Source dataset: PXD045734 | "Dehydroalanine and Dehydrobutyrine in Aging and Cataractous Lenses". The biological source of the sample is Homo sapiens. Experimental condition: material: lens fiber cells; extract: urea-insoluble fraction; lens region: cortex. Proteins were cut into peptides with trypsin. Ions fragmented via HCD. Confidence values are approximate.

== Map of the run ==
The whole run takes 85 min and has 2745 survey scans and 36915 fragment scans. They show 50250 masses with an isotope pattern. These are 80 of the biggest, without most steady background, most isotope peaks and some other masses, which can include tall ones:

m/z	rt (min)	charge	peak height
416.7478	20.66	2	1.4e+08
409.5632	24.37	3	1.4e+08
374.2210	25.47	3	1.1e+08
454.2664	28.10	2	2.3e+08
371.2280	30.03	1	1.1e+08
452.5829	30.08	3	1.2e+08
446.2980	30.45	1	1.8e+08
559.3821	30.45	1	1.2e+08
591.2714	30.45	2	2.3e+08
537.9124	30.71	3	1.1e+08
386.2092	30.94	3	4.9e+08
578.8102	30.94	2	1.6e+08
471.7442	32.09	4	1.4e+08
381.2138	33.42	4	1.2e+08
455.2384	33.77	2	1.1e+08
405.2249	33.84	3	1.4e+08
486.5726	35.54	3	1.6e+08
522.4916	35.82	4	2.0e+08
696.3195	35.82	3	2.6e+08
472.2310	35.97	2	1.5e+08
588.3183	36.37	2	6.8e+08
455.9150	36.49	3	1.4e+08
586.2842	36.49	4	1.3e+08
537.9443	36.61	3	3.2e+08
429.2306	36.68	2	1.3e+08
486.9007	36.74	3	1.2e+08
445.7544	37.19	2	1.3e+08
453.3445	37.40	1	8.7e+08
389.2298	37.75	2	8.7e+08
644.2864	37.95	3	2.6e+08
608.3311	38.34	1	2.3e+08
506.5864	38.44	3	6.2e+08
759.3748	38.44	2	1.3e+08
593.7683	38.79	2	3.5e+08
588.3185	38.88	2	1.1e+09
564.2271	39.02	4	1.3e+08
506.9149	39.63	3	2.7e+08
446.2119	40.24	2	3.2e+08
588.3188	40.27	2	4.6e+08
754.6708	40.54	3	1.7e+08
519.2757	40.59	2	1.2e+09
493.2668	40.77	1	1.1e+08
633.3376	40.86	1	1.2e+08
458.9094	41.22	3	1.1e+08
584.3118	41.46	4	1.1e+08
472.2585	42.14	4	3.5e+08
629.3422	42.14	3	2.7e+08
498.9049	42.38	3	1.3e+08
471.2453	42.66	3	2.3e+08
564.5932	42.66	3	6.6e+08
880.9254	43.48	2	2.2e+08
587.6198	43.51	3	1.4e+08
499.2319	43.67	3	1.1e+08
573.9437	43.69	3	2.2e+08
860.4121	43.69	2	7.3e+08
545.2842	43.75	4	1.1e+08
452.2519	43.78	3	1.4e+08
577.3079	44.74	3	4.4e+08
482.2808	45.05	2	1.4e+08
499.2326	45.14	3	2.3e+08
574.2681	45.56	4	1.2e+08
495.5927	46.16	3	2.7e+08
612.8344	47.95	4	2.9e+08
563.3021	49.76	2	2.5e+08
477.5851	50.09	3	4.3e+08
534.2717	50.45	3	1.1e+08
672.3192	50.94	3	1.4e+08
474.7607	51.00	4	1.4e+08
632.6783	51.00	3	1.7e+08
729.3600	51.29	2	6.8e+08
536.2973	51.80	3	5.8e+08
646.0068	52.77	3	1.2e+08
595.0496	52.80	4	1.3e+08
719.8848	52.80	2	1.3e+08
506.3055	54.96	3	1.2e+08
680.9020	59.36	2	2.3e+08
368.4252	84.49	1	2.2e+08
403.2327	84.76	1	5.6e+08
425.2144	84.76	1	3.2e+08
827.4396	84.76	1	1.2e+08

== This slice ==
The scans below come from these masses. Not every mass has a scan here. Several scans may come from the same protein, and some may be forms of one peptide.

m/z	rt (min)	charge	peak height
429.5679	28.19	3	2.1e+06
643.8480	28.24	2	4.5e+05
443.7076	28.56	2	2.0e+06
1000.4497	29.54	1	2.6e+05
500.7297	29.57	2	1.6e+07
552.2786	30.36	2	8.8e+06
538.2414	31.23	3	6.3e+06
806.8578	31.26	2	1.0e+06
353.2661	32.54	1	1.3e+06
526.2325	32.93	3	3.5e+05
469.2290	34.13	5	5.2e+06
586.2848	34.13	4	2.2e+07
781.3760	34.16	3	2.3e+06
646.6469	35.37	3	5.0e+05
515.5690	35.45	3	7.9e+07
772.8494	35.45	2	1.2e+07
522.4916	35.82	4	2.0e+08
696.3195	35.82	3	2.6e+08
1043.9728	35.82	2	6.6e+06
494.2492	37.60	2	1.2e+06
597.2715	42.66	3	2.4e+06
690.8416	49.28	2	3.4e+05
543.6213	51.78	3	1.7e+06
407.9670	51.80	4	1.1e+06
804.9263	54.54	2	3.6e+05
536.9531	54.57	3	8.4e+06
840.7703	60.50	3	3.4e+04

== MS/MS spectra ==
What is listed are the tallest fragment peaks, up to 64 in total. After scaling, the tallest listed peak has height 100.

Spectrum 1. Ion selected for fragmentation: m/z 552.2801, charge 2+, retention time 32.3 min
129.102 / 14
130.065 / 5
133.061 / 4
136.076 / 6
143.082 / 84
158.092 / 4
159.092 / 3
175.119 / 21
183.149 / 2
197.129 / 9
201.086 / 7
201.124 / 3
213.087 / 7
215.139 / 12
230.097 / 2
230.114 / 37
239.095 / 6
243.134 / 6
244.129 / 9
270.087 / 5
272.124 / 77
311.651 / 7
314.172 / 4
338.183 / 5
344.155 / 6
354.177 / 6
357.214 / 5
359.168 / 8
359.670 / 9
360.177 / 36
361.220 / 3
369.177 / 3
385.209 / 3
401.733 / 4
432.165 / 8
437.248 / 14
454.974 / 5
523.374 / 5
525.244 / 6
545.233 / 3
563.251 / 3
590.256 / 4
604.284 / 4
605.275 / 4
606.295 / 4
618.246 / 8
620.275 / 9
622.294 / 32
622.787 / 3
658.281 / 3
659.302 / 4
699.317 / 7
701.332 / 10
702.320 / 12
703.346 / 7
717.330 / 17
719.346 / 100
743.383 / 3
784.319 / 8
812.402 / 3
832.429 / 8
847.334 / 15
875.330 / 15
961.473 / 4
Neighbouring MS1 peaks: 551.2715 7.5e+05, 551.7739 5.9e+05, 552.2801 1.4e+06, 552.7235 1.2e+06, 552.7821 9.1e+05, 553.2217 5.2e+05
Fragment matches: nothing assigned
Interpretation: not identified

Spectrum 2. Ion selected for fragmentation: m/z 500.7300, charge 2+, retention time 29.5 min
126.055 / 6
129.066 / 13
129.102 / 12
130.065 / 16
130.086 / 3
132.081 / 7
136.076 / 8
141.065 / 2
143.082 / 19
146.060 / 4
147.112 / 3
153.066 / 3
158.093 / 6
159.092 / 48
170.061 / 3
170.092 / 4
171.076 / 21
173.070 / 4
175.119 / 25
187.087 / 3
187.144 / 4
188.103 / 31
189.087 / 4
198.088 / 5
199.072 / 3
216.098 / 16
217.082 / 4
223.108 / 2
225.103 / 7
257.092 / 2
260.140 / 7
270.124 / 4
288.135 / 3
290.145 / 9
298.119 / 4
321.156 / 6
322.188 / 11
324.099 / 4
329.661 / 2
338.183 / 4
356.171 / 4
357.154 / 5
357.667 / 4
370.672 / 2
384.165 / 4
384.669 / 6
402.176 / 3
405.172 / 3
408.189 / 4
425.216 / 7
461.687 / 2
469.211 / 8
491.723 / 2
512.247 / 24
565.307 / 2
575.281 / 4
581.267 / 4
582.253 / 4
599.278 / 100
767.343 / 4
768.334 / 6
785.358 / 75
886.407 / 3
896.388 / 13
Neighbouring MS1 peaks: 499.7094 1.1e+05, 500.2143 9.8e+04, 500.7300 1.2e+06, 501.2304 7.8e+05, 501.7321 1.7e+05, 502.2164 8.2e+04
Fragment matches: {"175.12": "y1 +R", "338.18": "y2 +Y", "425.22": "y3 +S", "512.25": "y4 +S", "599.28": "y5 +S", "785.36": "y6 +W", "886.41": "y7 +T", "216.10": "b2 +NT", "402.18": "b3 +W", "158.09": "y1-NH3", "321.16": "y2-NH3", "408.19": "y3-NH3", "581.27": "y5-H2O", "582.25": "y5-NH3", "767.34": "y6-H2O", "768.33": "y6-NH3", "384.67": "y6-NH3(2+)", "198.09": "b2-H2O", "199.07": "b2-NH3", "384.17": "b3-H2O", "188.10": "a2", "491.72": "parent-H2O(2+)", "260.14": "int. TW-CO", "270.12": "int. TW-H2O", "288.14": "int. TW", "136.08": "imm. Y", "159.09": "imm. W"}
Interpretation: NTWSSSYR, probability 99%
From: Beta-crystallin B1 (CRYBB1, P53674)

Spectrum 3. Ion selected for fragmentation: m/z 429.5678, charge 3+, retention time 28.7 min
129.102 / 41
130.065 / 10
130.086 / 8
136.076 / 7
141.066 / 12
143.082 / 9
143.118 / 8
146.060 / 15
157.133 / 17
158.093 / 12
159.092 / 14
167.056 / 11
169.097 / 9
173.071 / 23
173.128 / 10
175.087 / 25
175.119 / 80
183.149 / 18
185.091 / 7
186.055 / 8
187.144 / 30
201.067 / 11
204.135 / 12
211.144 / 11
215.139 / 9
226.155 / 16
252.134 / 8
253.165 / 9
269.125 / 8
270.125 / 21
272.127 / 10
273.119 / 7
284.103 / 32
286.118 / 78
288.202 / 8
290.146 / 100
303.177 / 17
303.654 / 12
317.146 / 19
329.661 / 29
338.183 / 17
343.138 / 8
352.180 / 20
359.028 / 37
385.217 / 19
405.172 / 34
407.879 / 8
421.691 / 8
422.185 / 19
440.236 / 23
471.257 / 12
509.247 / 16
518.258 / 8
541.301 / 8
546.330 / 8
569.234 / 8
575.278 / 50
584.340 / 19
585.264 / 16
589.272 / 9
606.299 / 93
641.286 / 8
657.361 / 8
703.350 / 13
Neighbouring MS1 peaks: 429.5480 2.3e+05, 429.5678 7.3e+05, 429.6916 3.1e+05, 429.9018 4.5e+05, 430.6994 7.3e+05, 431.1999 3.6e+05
Fragment matches: {"175.12": "y1 +R", "338.18": "y2 +Y", "509.25": "y4 +GN", "606.30": "y5 +P", "303.65": "y5(2+)", "703.35": "y6 +P", "352.18": "y6(2+)", "471.26": "b5", "584.34": "b6 +L", "158.09": "y1-NH3", "589.27": "y5-NH3", "253.17": "b3-H2O", "252.13": "int. PPG", "269.13": "int. PGN", "272.13": "int. AAE", "136.08": "imm. Y"}
Interpretation: AKAAELPPGNYR, probability 99%
From: Beta-crystallin B1 (CRYBB1, P53674)

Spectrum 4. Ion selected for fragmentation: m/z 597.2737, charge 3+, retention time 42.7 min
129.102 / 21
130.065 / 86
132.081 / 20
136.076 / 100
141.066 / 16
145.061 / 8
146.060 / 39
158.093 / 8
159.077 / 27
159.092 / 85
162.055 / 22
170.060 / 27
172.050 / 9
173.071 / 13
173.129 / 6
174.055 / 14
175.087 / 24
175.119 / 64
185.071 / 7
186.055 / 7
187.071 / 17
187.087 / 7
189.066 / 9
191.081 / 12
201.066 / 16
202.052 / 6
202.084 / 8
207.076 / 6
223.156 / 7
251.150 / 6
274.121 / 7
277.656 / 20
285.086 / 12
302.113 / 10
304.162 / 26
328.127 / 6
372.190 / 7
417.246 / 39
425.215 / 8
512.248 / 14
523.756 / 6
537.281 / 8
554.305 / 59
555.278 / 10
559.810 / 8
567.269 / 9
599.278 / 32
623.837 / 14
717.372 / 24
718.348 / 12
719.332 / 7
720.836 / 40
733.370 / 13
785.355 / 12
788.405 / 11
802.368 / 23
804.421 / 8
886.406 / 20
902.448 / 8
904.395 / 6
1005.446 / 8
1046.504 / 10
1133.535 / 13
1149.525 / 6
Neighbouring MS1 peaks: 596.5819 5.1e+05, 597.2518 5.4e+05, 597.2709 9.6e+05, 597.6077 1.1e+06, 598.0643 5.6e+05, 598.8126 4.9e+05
Against scan 2, the neutral mass is about 789.35 Da heavier. Shared peaks include scan 2's y1, y3, y4, y5, y6 and y7. Shifted by that mass: that scan's b2 to 1005.45 (b8 here).
Fragment matches: {"175.12": "y1 +R", "425.22": "y3 +SY", "512.25": "y4 +S", "599.28": "y5 +S", "785.36": "y6 +W", "886.41": "y7 +T", "720.84": "y11(2+)", "802.37": "y12(2+) +Y", "187.07": "b2 +GE", "904.40": "b7", "1005.45": "b8 +T", "158.09": "y1-NH3", "159.08": "a2", "136.08": "imm. Y", "159.09": "imm. W"}
Interpretation: GEYPRWN[Deamidated]TWSSSYR, probability 95%
From: Beta-crystallin B1 (CRYBB1, P53674)

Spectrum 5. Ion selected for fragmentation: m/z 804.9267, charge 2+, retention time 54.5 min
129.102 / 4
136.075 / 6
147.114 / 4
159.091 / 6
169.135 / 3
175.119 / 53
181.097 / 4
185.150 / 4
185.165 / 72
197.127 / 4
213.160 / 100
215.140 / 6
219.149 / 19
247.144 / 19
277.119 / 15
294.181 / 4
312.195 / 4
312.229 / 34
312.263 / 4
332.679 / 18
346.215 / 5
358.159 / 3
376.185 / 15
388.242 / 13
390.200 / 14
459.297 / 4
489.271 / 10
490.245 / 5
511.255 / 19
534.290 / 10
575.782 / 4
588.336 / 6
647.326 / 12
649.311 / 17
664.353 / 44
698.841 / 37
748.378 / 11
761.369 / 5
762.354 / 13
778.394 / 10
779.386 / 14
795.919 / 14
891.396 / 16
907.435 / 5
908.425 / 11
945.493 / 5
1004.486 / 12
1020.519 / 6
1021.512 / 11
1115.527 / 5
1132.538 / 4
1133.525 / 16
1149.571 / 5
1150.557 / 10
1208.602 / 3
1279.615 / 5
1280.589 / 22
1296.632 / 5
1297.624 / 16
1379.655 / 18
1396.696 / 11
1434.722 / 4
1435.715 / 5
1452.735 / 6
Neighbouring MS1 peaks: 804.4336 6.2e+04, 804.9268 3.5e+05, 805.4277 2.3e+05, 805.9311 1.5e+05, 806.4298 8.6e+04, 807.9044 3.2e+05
Fragment matches: {"175.12": "y1 +R", "388.24": "y3 +GR", "664.35": "y5 +FQ[Deamidated]", "779.39": "y6 +N[Deamidated]", "390.20": "y6(2+)", "908.43": "y7 +E", "1021.51": "y8 +L", "511.26": "y8(2+)", "1150.56": "y9 +E", "575.78": "y9(2+)", "1297.62": "y10 +F", "649.31": "y10(2+)", "1396.70": "y11 +V", "698.84": "y11(2+)", "748.38": "y12(2+) +V", "213.16": "b2 +LV", "312.23": "b3 +V", "459.30": "b4 +F", "588.34": "b5 +E", "945.49": "b8 +LEN[Deamidated]", "1434.72": "b12", "647.33": "y5-NH3", "762.35": "y6-NH3", "891.40": "y7-NH3", "1004.49": "y8-NH3", "1132.54": "y9-H2O", "1133.53": "y9-NH3", "1279.62": "y10-H2O", "1280.59": "y10-NH3", "1379.66": "y11-NH3", "185.17": "a2", "795.92": "parent-H2O(2+)", "219.15": "int. VF-CO", "247.14": "int. VF", "277.12": "int. FE", "346.22": "int. VVF", "358.16": "int. LEN[Deamidated]", "376.19": "int. VFE", "489.27": "int. VFEL", "1435.72": "b12 iso1"}
Interpretation: LVVFELEN[Deamidated]FQ[Deamidated]GRR, probability 99%
From: Beta-crystallin B1 (CRYBB1, P53674)

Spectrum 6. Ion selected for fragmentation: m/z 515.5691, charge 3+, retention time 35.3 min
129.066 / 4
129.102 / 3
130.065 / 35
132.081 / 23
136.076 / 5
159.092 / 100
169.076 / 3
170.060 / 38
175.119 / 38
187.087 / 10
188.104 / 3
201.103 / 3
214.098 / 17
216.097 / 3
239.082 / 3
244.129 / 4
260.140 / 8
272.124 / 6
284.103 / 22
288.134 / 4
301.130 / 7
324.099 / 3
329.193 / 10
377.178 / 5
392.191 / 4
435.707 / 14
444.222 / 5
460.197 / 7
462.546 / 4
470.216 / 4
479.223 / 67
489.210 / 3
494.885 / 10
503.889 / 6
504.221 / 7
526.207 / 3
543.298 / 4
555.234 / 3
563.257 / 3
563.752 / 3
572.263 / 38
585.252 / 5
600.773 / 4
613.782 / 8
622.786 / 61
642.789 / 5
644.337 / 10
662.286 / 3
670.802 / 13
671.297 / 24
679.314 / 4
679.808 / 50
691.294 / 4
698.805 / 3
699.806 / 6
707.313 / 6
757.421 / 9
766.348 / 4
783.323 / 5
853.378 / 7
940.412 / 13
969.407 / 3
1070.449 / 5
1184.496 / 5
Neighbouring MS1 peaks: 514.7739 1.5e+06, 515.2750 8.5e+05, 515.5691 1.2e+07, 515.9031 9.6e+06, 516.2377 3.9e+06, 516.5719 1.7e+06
Fragment matches: {"175.12": "y1 +R", "377.18": "y3 +SD", "392.19": "y6(2+) +SYR", "435.71": "y7(2+) +S", "479.22": "y8(2+) +S", "572.26": "y9(2+) +W", "622.79": "y10(2+) +T", "679.81": "y11(2+) +N", "301.13": "b2 +WN", "679.31": "y5-NH3", "766.35": "y6-NH3", "853.38": "y7-NH3", "940.41": "y8-NH3", "470.22": "y8-H2O(2+)", "563.26": "y9-H2O(2+)", "563.75": "y9-NH3(2+)", "613.78": "y10-H2O(2+)", "670.80": "y11-H2O(2+)", "671.30": "y11-NH3(2+)", "284.10": "b2-NH3", "188.10": "int. NT-CO", "216.10": "int. NT", "260.14": "int. TW-CO", "288.13": "int. TW", "489.21": "int. NTWS", "136.08": "imm. Y", "159.09": "imm. W"}
Interpretation: WNTWSSSYRSDR, probability 99%
From: Beta-crystallin B1 (CRYBB1, P53674)

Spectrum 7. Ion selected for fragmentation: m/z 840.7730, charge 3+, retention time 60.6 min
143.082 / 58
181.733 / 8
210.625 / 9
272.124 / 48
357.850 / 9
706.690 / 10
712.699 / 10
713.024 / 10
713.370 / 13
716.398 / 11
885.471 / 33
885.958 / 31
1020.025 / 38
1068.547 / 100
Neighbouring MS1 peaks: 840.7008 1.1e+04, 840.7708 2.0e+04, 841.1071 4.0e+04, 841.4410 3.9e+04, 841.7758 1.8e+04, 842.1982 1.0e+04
Fragment matches: {"885.47": "y14(2+)", "1020.03": "y17(2+) +PGN[Deamidated]", "1068.55": "y18(2+) +P", "143.08": "b2 +AA", "272.12": "b3 +E"}
Interpretation: AAELPPGN[Deamidated]YRLVVFELENFQGR, probability 50%; alternatively AAELPPGNYRLVVFELEN[Deamidated]FQGR, probability 20%; alternatively AAELPPGNYRLVVFELENFQ[Deamidated]GR, probability 15%; alternatively another sequence or form, probability 15%
From: Beta-crystallin B1 (CRYBB1, P53674)

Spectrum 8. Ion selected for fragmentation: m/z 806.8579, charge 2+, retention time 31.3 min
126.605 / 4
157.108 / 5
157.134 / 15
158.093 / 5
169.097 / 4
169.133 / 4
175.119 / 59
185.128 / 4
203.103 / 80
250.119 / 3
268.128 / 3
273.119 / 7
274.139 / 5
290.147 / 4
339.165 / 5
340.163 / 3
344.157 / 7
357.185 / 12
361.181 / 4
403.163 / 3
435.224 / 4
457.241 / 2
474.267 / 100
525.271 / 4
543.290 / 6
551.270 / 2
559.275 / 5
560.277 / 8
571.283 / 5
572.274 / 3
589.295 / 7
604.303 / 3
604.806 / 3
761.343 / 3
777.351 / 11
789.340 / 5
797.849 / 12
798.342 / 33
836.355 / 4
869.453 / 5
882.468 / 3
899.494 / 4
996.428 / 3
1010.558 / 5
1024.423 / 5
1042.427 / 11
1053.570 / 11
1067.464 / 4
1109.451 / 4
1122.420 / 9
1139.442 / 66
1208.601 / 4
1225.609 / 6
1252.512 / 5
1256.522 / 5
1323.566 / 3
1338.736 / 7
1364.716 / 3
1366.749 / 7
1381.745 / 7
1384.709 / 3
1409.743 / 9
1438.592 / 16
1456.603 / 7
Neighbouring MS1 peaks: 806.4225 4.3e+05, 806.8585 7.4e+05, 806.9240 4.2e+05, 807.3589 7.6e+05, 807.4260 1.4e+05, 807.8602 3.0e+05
Fragment matches: {"175.12": "y1 +R", "290.15": "y2 +D", "361.18": "y3 +A", "474.27": "y4 +L", "589.30": "y5 +N[Deamidated]", "836.36": "y7 +C[Carbamidomethyl]S", "1109.45": "y10 +SGE", "1256.52": "y11 +F", "1456.60": "y13 +AE", "357.19": "b3 +RAE", "777.35": "b7", "1024.42": "b9 +C[Carbamidomethyl]S", "1139.44": "b10 +N[Deamidated]", "1252.51": "b11 +L", "1323.57": "b12 +A", "1438.59": "b13 +D", "157.11": "y1-H2O", "158.09": "y1-NH3", "273.12": "y2-NH3", "344.16": "y3-NH3", "457.24": "y4-NH3", "571.28": "y5-H2O", "572.27": "y5-NH3", "340.16": "b3-NH3", "1122.42": "b10-NH3", "797.85": "parent-H2O(2+)", "798.34": "parent-NH3(2+)", "157.13": "int. LA-CO", "185.13": "int. LA"}
Interpretation: RAEFSGEC[Carbamidomethyl]SN[Deamidated]LADR, probability 99%
From: Beta-crystallin B1 (CRYBB1, P53674)

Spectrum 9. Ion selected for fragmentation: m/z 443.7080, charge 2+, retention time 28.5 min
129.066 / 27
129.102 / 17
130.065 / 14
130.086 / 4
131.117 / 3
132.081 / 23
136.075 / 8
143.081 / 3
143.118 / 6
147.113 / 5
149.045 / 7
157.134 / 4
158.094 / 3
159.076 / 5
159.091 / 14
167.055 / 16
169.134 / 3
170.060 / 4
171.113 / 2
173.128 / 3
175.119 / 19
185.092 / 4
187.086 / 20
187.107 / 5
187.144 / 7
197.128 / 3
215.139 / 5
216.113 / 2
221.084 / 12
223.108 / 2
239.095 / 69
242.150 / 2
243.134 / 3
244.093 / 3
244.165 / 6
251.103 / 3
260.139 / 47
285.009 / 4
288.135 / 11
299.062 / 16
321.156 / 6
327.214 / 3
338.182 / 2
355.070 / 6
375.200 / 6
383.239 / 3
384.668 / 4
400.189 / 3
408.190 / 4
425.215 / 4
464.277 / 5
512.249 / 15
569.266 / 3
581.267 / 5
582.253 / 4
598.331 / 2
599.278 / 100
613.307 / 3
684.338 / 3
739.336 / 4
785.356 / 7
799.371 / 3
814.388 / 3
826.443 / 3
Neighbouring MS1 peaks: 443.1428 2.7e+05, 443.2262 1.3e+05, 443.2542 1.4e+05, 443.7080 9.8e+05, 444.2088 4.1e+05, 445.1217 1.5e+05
Against scan 2, the neutral mass is about 114.04 Da lighter. Shared peaks include scan 2's y1, y2, y3, y4, y5 and y6. Shifted by that mass: scan 2's b3 to 288.14 (b2 here).
Fragment matches: {"175.12": "y1 +R", "338.18": "y2 +Y", "425.22": "y3 +S", "512.25": "y4 +S", "599.28": "y5 +S", "785.36": "y6 +W", "288.14": "b2 +TW", "158.09": "y1-NH3", "321.16": "y2-NH3", "408.19": "y3-NH3", "581.27": "y5-H2O", "582.25": "y5-NH3", "384.67": "y6-NH3(2+)", "260.14": "a2", "223.11": "int. SY-CO", "251.10": "int. SY", "136.08": "imm. Y", "159.09": "imm. W"}
Interpretation: TWSSSYR, probability 99%
From: Beta-crystallin B1 (CRYBB1, P53674)

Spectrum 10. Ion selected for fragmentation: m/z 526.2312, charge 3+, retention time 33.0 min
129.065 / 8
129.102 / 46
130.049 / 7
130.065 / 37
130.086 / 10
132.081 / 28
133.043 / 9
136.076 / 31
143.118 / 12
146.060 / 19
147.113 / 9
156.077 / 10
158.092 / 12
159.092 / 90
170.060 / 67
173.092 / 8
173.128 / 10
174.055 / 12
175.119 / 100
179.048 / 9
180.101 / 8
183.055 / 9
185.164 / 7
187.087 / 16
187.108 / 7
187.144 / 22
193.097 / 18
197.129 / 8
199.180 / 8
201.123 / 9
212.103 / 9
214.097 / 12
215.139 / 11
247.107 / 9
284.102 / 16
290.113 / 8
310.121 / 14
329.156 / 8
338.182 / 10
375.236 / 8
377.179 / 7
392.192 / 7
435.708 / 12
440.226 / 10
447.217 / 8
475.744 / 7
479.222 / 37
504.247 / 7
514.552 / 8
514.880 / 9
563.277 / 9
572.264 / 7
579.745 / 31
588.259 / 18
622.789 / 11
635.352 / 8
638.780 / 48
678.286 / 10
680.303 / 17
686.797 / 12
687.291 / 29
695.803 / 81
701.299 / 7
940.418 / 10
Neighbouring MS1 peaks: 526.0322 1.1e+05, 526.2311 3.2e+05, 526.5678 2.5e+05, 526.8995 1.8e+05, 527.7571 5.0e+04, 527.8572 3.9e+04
Against scan 6, the neutral mass is about 31.99 Da heavier. Shared peaks include scan 6's y1, y3, y6(2+), y7(2+) and y8(2+). Moved by the same mass, divided by the ion's charge: that scan's y9(2+) to 588.26, y10(2+) to 638.78, y11(2+) to 695.80.
Fragment matches: {"175.12": "y1 +R", "377.18": "y3 +SD", "392.19": "y6(2+) +SYR", "435.71": "y7(2+) +S", "479.22": "y8(2+) +S", "588.26": "y9(2+) +W[Dioxidation]", "638.78": "y10(2+) +T", "695.80": "y11(2+) +N", "158.09": "y1-NH3", "940.42": "y8-NH3", "579.75": "y9-NH3(2+)", "686.80": "y11-H2O(2+)", "687.29": "y11-NH3(2+)", "284.10": "b2-NH3", "136.08": "imm. Y", "159.09": "imm. W"}
Interpretation: WNTW[Dioxidation]SSSYRSDR, probability 90%
From: Beta-crystallin B1 (CRYBB1, P53674)

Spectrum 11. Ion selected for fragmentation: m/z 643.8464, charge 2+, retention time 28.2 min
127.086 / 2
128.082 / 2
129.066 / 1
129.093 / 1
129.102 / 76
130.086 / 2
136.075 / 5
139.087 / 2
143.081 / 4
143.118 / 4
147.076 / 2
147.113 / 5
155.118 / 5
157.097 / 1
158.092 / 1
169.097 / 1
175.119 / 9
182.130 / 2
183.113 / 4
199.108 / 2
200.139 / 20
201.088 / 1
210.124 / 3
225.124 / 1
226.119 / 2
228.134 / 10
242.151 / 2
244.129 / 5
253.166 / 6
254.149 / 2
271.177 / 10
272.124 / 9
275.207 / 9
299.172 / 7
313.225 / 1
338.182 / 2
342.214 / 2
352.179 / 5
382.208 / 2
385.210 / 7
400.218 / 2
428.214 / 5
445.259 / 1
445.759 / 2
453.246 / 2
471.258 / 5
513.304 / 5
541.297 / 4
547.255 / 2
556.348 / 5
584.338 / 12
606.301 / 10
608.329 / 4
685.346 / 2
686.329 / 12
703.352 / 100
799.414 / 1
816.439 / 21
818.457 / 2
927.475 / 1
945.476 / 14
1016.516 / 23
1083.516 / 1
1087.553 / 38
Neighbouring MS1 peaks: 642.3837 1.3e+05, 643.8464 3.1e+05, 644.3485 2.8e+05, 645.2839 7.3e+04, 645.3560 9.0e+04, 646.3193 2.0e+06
The same neutral mass as scan 3, in a different charge state. Recurring here: scan 3's b5, b6, y1, y2, y5, y6 and y6(2+).
Fragment matches: {"175.12": "y1 +R", "338.18": "y2 +Y", "606.30": "y5 +PGN", "703.35": "y6 +P", "352.18": "y6(2+)", "816.44": "y7 +L", "945.48": "y8 +E", "1016.52": "y9 +A", "1087.55": "y10 +A", "608.33": "y11(2+) +K", "200.14": "b2 +AK", "271.18": "b3 +A", "342.21": "b4 +A", "471.26": "b5 +E", "584.34": "b6 +L", "158.09": "y1-NH3", "686.33": "y6-NH3", "799.41": "y7-NH3", "927.48": "y8-H2O", "182.13": "b2-H2O", "183.11": "b2-NH3", "253.17": "b3-H2O", "254.15": "b3-NH3", "453.25": "b5-H2O", "556.35": "a6", "143.08": "int. AA", "201.09": "int. AE", "272.12": "int. AAE", "385.21": "int. AAEL", "400.22": "int. KAAE", "136.08": "imm. Y"}
Interpretation: AKAAELPPGNYR, probability 99%
From: Beta-crystallin B1 (CRYBB1, P53674)

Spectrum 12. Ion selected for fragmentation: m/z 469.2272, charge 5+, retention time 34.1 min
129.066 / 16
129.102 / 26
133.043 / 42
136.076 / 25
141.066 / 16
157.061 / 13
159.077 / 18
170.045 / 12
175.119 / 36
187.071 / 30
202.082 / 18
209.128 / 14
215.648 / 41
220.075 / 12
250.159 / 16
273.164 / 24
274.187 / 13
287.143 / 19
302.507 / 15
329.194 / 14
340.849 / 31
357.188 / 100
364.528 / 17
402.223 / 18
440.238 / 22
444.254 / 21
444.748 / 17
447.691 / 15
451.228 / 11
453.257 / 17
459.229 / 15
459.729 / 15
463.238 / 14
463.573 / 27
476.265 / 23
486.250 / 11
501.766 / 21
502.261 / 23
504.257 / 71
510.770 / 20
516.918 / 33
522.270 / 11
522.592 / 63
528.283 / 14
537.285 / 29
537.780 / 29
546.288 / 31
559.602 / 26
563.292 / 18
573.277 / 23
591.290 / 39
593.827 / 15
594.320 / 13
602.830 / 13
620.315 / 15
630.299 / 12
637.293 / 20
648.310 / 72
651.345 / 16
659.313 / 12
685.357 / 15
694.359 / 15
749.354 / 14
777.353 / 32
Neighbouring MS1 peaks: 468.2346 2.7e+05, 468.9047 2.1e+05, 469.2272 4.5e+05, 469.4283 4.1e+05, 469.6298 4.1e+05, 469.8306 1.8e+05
Compared with scan 8, this peptide measures about 729.40 Da heavier. Shared peaks include scan 8's b3, b7 and y1.
Fragment matches: {"175.12": "y1 +R", "274.19": "y2 +V", "215.65": "y3(2+) +R", "273.16": "y4(2+) +D", "453.26": "y7(2+) +RGF", "302.51": "y7(3+)", "510.77": "y8(2+) +D", "340.85": "y8(3+)", "546.29": "y9(2+) +A", "364.53": "y9(3+)", "602.83": "y10(2+) +L", "402.22": "y10(3+)", "440.24": "y11(3+) +N", "522.59": "y13(3+) +C[Carbamidomethyl]S", "357.19": "b3 +RAE", "504.26": "b4 +F", "591.29": "b5 +S", "648.31": "b6 +G", "777.35": "b7 +E", "444.25": "y7-H2O(2+)", "444.75": "y7-NH3(2+)", "501.77": "y8-H2O(2+)", "502.26": "y8-NH3(2+)", "537.29": "y9-H2O(2+)", "537.78": "y9-NH3(2+)", "593.83": "y10-H2O(2+)", "594.32": "y10-NH3(2+)", "651.35": "y11-NH3(2+)", "694.36": "y12-H2O(2+)", "486.25": "b4-H2O", "573.28": "b5-H2O", "287.14": "b5-H2O(2+)", "630.30": "b6-H2O", "329.19": "a3", "476.27": "a4", "563.29": "a5", "620.32": "a6", "749.35": "a7", "159.08": "int. GE-CO", "187.07": "int. GE", "202.08": "int. SN", "133.04": "imm. C(cam)"}
Interpretation: RAEFSGEC[Carbamidomethyl]SNLADRGFDRVR, probability 99%
From: Beta-crystallin B1 (CRYBB1, P53674)

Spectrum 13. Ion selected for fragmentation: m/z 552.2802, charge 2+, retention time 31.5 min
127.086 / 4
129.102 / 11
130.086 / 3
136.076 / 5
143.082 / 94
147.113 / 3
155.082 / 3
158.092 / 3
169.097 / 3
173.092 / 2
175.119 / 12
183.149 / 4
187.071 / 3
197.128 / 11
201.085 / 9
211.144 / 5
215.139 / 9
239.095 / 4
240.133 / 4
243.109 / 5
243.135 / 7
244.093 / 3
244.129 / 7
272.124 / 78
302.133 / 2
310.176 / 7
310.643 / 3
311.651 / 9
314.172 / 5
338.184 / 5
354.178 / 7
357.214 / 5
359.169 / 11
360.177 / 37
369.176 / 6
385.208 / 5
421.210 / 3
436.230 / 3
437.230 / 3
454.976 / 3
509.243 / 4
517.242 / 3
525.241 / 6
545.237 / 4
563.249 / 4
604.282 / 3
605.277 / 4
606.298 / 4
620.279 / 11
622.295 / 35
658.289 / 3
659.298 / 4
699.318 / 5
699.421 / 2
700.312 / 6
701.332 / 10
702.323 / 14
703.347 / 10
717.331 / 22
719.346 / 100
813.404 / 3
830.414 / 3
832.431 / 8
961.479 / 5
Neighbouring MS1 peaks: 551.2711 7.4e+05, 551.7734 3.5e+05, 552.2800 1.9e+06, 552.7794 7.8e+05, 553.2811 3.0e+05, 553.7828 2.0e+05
Against scan 3, the neutral mass is about 183.14 Da lighter. Shared peaks include scan 3's y1, y2 and y4.
Fragment matches: {"175.12": "y1 +R", "338.18": "y2 +Y", "509.24": "y4 +GN", "622.30": "y5 +P[Oxidation]", "311.65": "y5(2+)", "719.35": "y6 +P", "360.18": "y6(2+)", "832.43": "y7 +L", "961.48": "y8 +E", "143.08": "b2 +AA", "272.12": "b3 +E", "385.21": "b4 +L", "158.09": "y1-NH3", "702.32": "y6-NH3", "244.13": "a3", "357.21": "a4", "173.09": "int. AE-CO", "183.15": "int. LP-CO", "201.09": "int. AE", "211.14": "int. LP", "215.14": "int. EL-CO", "243.14": "int. EL", "314.17": "int. AEL", "545.24": "int. PP[Oxidation]GNY", "136.08": "imm. Y"}
Interpretation: AAELPP[Oxidation]GNYR, probability 65%; alternatively another sequence or form, probability 35%
From: Beta-crystallin B1 (CRYBB1, P53674), if the peptide is right

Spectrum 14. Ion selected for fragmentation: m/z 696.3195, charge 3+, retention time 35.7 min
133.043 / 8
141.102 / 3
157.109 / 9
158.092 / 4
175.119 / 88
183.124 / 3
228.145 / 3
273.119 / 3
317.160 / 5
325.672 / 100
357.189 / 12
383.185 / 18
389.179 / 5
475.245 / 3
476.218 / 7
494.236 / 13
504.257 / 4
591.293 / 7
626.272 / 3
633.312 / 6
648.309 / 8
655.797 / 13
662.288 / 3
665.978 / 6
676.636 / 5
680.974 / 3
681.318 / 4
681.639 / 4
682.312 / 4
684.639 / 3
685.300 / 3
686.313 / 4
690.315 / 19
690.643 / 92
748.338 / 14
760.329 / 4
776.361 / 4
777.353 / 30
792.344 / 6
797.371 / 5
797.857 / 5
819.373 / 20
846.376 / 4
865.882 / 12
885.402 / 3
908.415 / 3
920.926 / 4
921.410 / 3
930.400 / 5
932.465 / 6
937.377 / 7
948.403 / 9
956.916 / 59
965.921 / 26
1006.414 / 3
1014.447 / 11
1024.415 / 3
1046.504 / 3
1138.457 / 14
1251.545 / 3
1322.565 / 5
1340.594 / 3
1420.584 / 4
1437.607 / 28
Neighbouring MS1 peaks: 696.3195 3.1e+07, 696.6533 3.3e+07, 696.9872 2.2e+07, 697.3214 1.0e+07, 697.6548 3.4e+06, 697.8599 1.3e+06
Relative to scan 12, this peptide measures about 255.16 Da lighter. Shared peaks include that scan's b3, b4, b5, b6, b7 and y1. Shifted by that mass, divided by the ion's charge: that scan's y7(2+) to 325.67 (y5(2+) here), y8(2+) to 383.19 (y6(2+) here), y10(2+) to 475.25 (y8(2+) here).
Fragment matches: {"175.12": "y1 +R", "494.24": "y4 +GFD", "325.67": "y5(2+) +R", "383.19": "y6(2+) +D", "475.25": "y8(2+) +LA", "655.80": "y11(2+) +C[Carbamidomethyl]SN", "792.34": "y14(2+) +SGE", "865.88": "y15(2+) +F", "930.40": "y16(2+) +E", "965.92": "y17(2+) +A", "228.15": "b2 +RA", "357.19": "b3 +E", "504.26": "b4 +F", "591.29": "b5 +S", "648.31": "b6 +G", "777.35": "b7 +E", "389.18": "b7(2+)", "937.38": "b8 +C[Carbamidomethyl]", "1024.42": "b9 +S", "1138.46": "b10 +N", "1251.55": "b11 +L", "626.27": "b11(2+)", "1437.61": "b13 +AD", "956.92": "b17(2+)", "157.11": "y1-H2O", "158.09": "y1-NH3", "273.12": "y2-NH3", "633.31": "y5-NH3", "317.16": "y5-NH3(2+)", "748.34": "y6-NH3", "819.37": "y7-NH3", "932.47": "y8-NH3", "1046.50": "y9-NH3", "760.33": "b7-NH3", "1006.41": "b9-H2O", "1420.58": "b13-NH3", "948.40": "b17-NH3(2+)", "690.32": "parent-H2O(3+)", "690.64": "parent-NH3(3+)", "133.04": "imm. C(cam)"}
Interpretation: RAEFSGEC[Carbamidomethyl]SNLADRGFDR, probability 99%
From: Beta-crystallin B1 (CRYBB1, P53674)

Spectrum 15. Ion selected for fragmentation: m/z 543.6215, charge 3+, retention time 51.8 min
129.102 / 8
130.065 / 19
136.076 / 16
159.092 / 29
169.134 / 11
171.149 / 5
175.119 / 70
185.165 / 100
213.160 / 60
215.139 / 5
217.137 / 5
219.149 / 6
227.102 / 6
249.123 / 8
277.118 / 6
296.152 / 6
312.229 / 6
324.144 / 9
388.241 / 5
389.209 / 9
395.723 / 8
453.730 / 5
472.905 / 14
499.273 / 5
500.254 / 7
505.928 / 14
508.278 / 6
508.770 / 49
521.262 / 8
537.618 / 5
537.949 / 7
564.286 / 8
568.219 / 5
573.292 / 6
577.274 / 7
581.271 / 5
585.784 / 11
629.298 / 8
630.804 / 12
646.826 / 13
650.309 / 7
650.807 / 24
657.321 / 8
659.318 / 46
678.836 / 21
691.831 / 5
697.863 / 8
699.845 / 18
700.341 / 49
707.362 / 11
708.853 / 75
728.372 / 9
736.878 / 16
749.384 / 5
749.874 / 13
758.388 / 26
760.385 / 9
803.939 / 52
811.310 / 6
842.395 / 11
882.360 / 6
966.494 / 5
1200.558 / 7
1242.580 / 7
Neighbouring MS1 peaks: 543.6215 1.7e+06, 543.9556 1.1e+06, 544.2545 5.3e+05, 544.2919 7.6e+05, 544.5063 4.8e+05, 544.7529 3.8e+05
Compared with scan 5, the neutral mass is about 20.00 Da heavier. Shared peaks include scan 5's b2, b3, y1 and y3. Shifted by that mass, divided by the ion's charge: scan 5's y9(2+) to 585.78, y10(2+) to 659.32, y11(2+) to 708.85, y12(2+) to 758.39.
Fragment matches: {"175.12": "y1 +R", "388.24": "y3 +GR", "389.21": "y6(2+) +NFQ", "453.73": "y7(2+) +E", "585.78": "y9(2+) +E[Cation:Na]L", "659.32": "y10(2+) +F", "708.85": "y11(2+) +V", "472.91": "y11(3+)", "758.39": "y12(2+) +V", "505.93": "y12(3+)", "213.16": "b2 +LV", "312.23": "b3 +V", "966.49": "b8", "499.27": "y4-NH3", "760.39": "y6-NH3", "577.27": "y9-NH3(2+)", "650.31": "y10-H2O(2+)", "650.81": "y10-NH3(2+)", "699.85": "y11-H2O(2+)", "700.34": "y11-NH3(2+)", "749.38": "y12-H2O(2+)", "749.87": "y12-NH3(2+)", "185.17": "a2", "537.62": "parent-H2O(3+)", "537.95": "parent-NH3(3+)"}
Interpretation: LVVFELENFQGRR + a sodium ion in place of a proton (+21.982 Da) (site open), probability 90%
From: Beta-crystallin B1 (CRYBB1, P53674)

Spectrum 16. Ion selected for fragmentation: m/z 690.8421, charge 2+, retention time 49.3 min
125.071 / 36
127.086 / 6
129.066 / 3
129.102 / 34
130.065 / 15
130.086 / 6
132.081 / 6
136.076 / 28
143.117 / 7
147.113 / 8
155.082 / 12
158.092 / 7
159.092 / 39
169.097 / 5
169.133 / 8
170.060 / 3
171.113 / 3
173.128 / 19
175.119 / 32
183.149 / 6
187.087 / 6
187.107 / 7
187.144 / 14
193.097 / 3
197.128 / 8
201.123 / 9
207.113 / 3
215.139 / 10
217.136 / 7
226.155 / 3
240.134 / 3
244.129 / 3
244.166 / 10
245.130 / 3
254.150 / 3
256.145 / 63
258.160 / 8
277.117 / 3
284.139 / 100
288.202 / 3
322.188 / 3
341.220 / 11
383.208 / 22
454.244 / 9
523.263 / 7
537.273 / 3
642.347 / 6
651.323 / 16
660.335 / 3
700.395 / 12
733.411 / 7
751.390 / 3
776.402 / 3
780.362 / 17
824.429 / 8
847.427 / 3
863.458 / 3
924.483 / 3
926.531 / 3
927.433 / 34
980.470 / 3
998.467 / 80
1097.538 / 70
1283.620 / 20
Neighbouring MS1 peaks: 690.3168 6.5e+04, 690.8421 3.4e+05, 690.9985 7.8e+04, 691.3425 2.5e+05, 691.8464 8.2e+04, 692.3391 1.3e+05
Fragment matches: {"175.12": "y1 +R", "322.19": "y2 +F", "523.26": "y4 +SN", "651.32": "y5 +Q", "780.36": "y6 +E", "927.43": "y7 +F", "998.47": "y8 +A", "1097.54": "y9 +V", "1283.62": "y10 +W", "284.14": "b2 +PW", "383.21": "b3 +V", "454.24": "b4 +A", "158.09": "y1-NH3", "256.15": "a2", "143.12": "int. VA-CO", "171.11": "int. VA", "277.12": "int. FE", "159.09": "imm. W"}
Interpretation: PWVAFEQSNFR, probability 99%
From: Beta-crystallin B1 (CRYBB1, P53674)

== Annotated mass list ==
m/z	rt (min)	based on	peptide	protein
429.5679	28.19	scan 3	AKAAELPPGNYR	CRYBB1
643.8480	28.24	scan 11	AKAAELPPGNYR	CRYBB1
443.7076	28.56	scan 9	TWSSSYR	CRYBB1
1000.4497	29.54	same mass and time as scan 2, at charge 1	NTWSSSYR	CRYBB1
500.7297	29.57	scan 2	NTWSSSYR	CRYBB1
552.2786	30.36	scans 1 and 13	AAELPP[Oxidation]GNYR (uncertain)	CRYBB1, if the peptide is right
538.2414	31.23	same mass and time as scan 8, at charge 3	RAEFSGEC[Carbamidomethyl]SN[Deamidated]LADR	CRYBB1
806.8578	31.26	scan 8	RAEFSGEC[Carbamidomethyl]SN[Deamidated]LADR	CRYBB1
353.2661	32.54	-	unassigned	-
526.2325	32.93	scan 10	WNTW[Dioxidation]SSSYRSDR	CRYBB1
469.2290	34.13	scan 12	RAEFSGEC[Carbamidomethyl]SNLADRGFDRVR	CRYBB1
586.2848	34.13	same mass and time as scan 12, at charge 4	RAEFSGEC[Carbamidomethyl]SNLADRGFDRVR	CRYBB1
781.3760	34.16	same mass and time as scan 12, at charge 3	RAEFSGEC[Carbamidomethyl]SNLADRGFDRVR	CRYBB1
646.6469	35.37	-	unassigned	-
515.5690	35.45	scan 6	WNTWSSSYRSDR	CRYBB1
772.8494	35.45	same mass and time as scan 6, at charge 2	WNTWSSSYRSDR	CRYBB1
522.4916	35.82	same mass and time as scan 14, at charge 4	RAEFSGEC[Carbamidomethyl]SNLADRGFDR	CRYBB1
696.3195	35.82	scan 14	RAEFSGEC[Carbamidomethyl]SNLADRGFDR	CRYBB1
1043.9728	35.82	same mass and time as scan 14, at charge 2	RAEFSGEC[Carbamidomethyl]SNLADRGFDR	CRYBB1
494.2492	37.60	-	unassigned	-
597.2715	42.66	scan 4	GEYPRWN[Deamidated]TWSSSYR	CRYBB1
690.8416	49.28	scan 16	PWVAFEQSNFR	CRYBB1
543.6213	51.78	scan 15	LVVFELENFQGRR, carrying a sodium ion in place of a proton (+21.982 Da) at an undetermined site	CRYBB1
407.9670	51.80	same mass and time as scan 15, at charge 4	LVVFELENFQGRR plus a sodium ion in place of a proton (+21.982 Da), site not determined	CRYBB1
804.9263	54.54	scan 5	LVVFELEN[Deamidated]FQ[Deamidated]GRR	CRYBB1
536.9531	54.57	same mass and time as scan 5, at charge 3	LVVFELEN[Deamidated]FQ[Deamidated]GRR	CRYBB1
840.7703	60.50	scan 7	AAELPPGN[Deamidated]YRLVVFELENFQGR (site uncertain)	CRYBB1

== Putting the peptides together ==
- Scans 2, 3, 4, 5, 6, 7, 8, 9, 10, 11, 12, 14, 15 and 16: 11 peptides of Beta-crystallin B1 (CRYBB1, P53674). These scans cover residues 49-92, 100-110 and 119-135 of its 252 residues. Scan 13 may belong here too.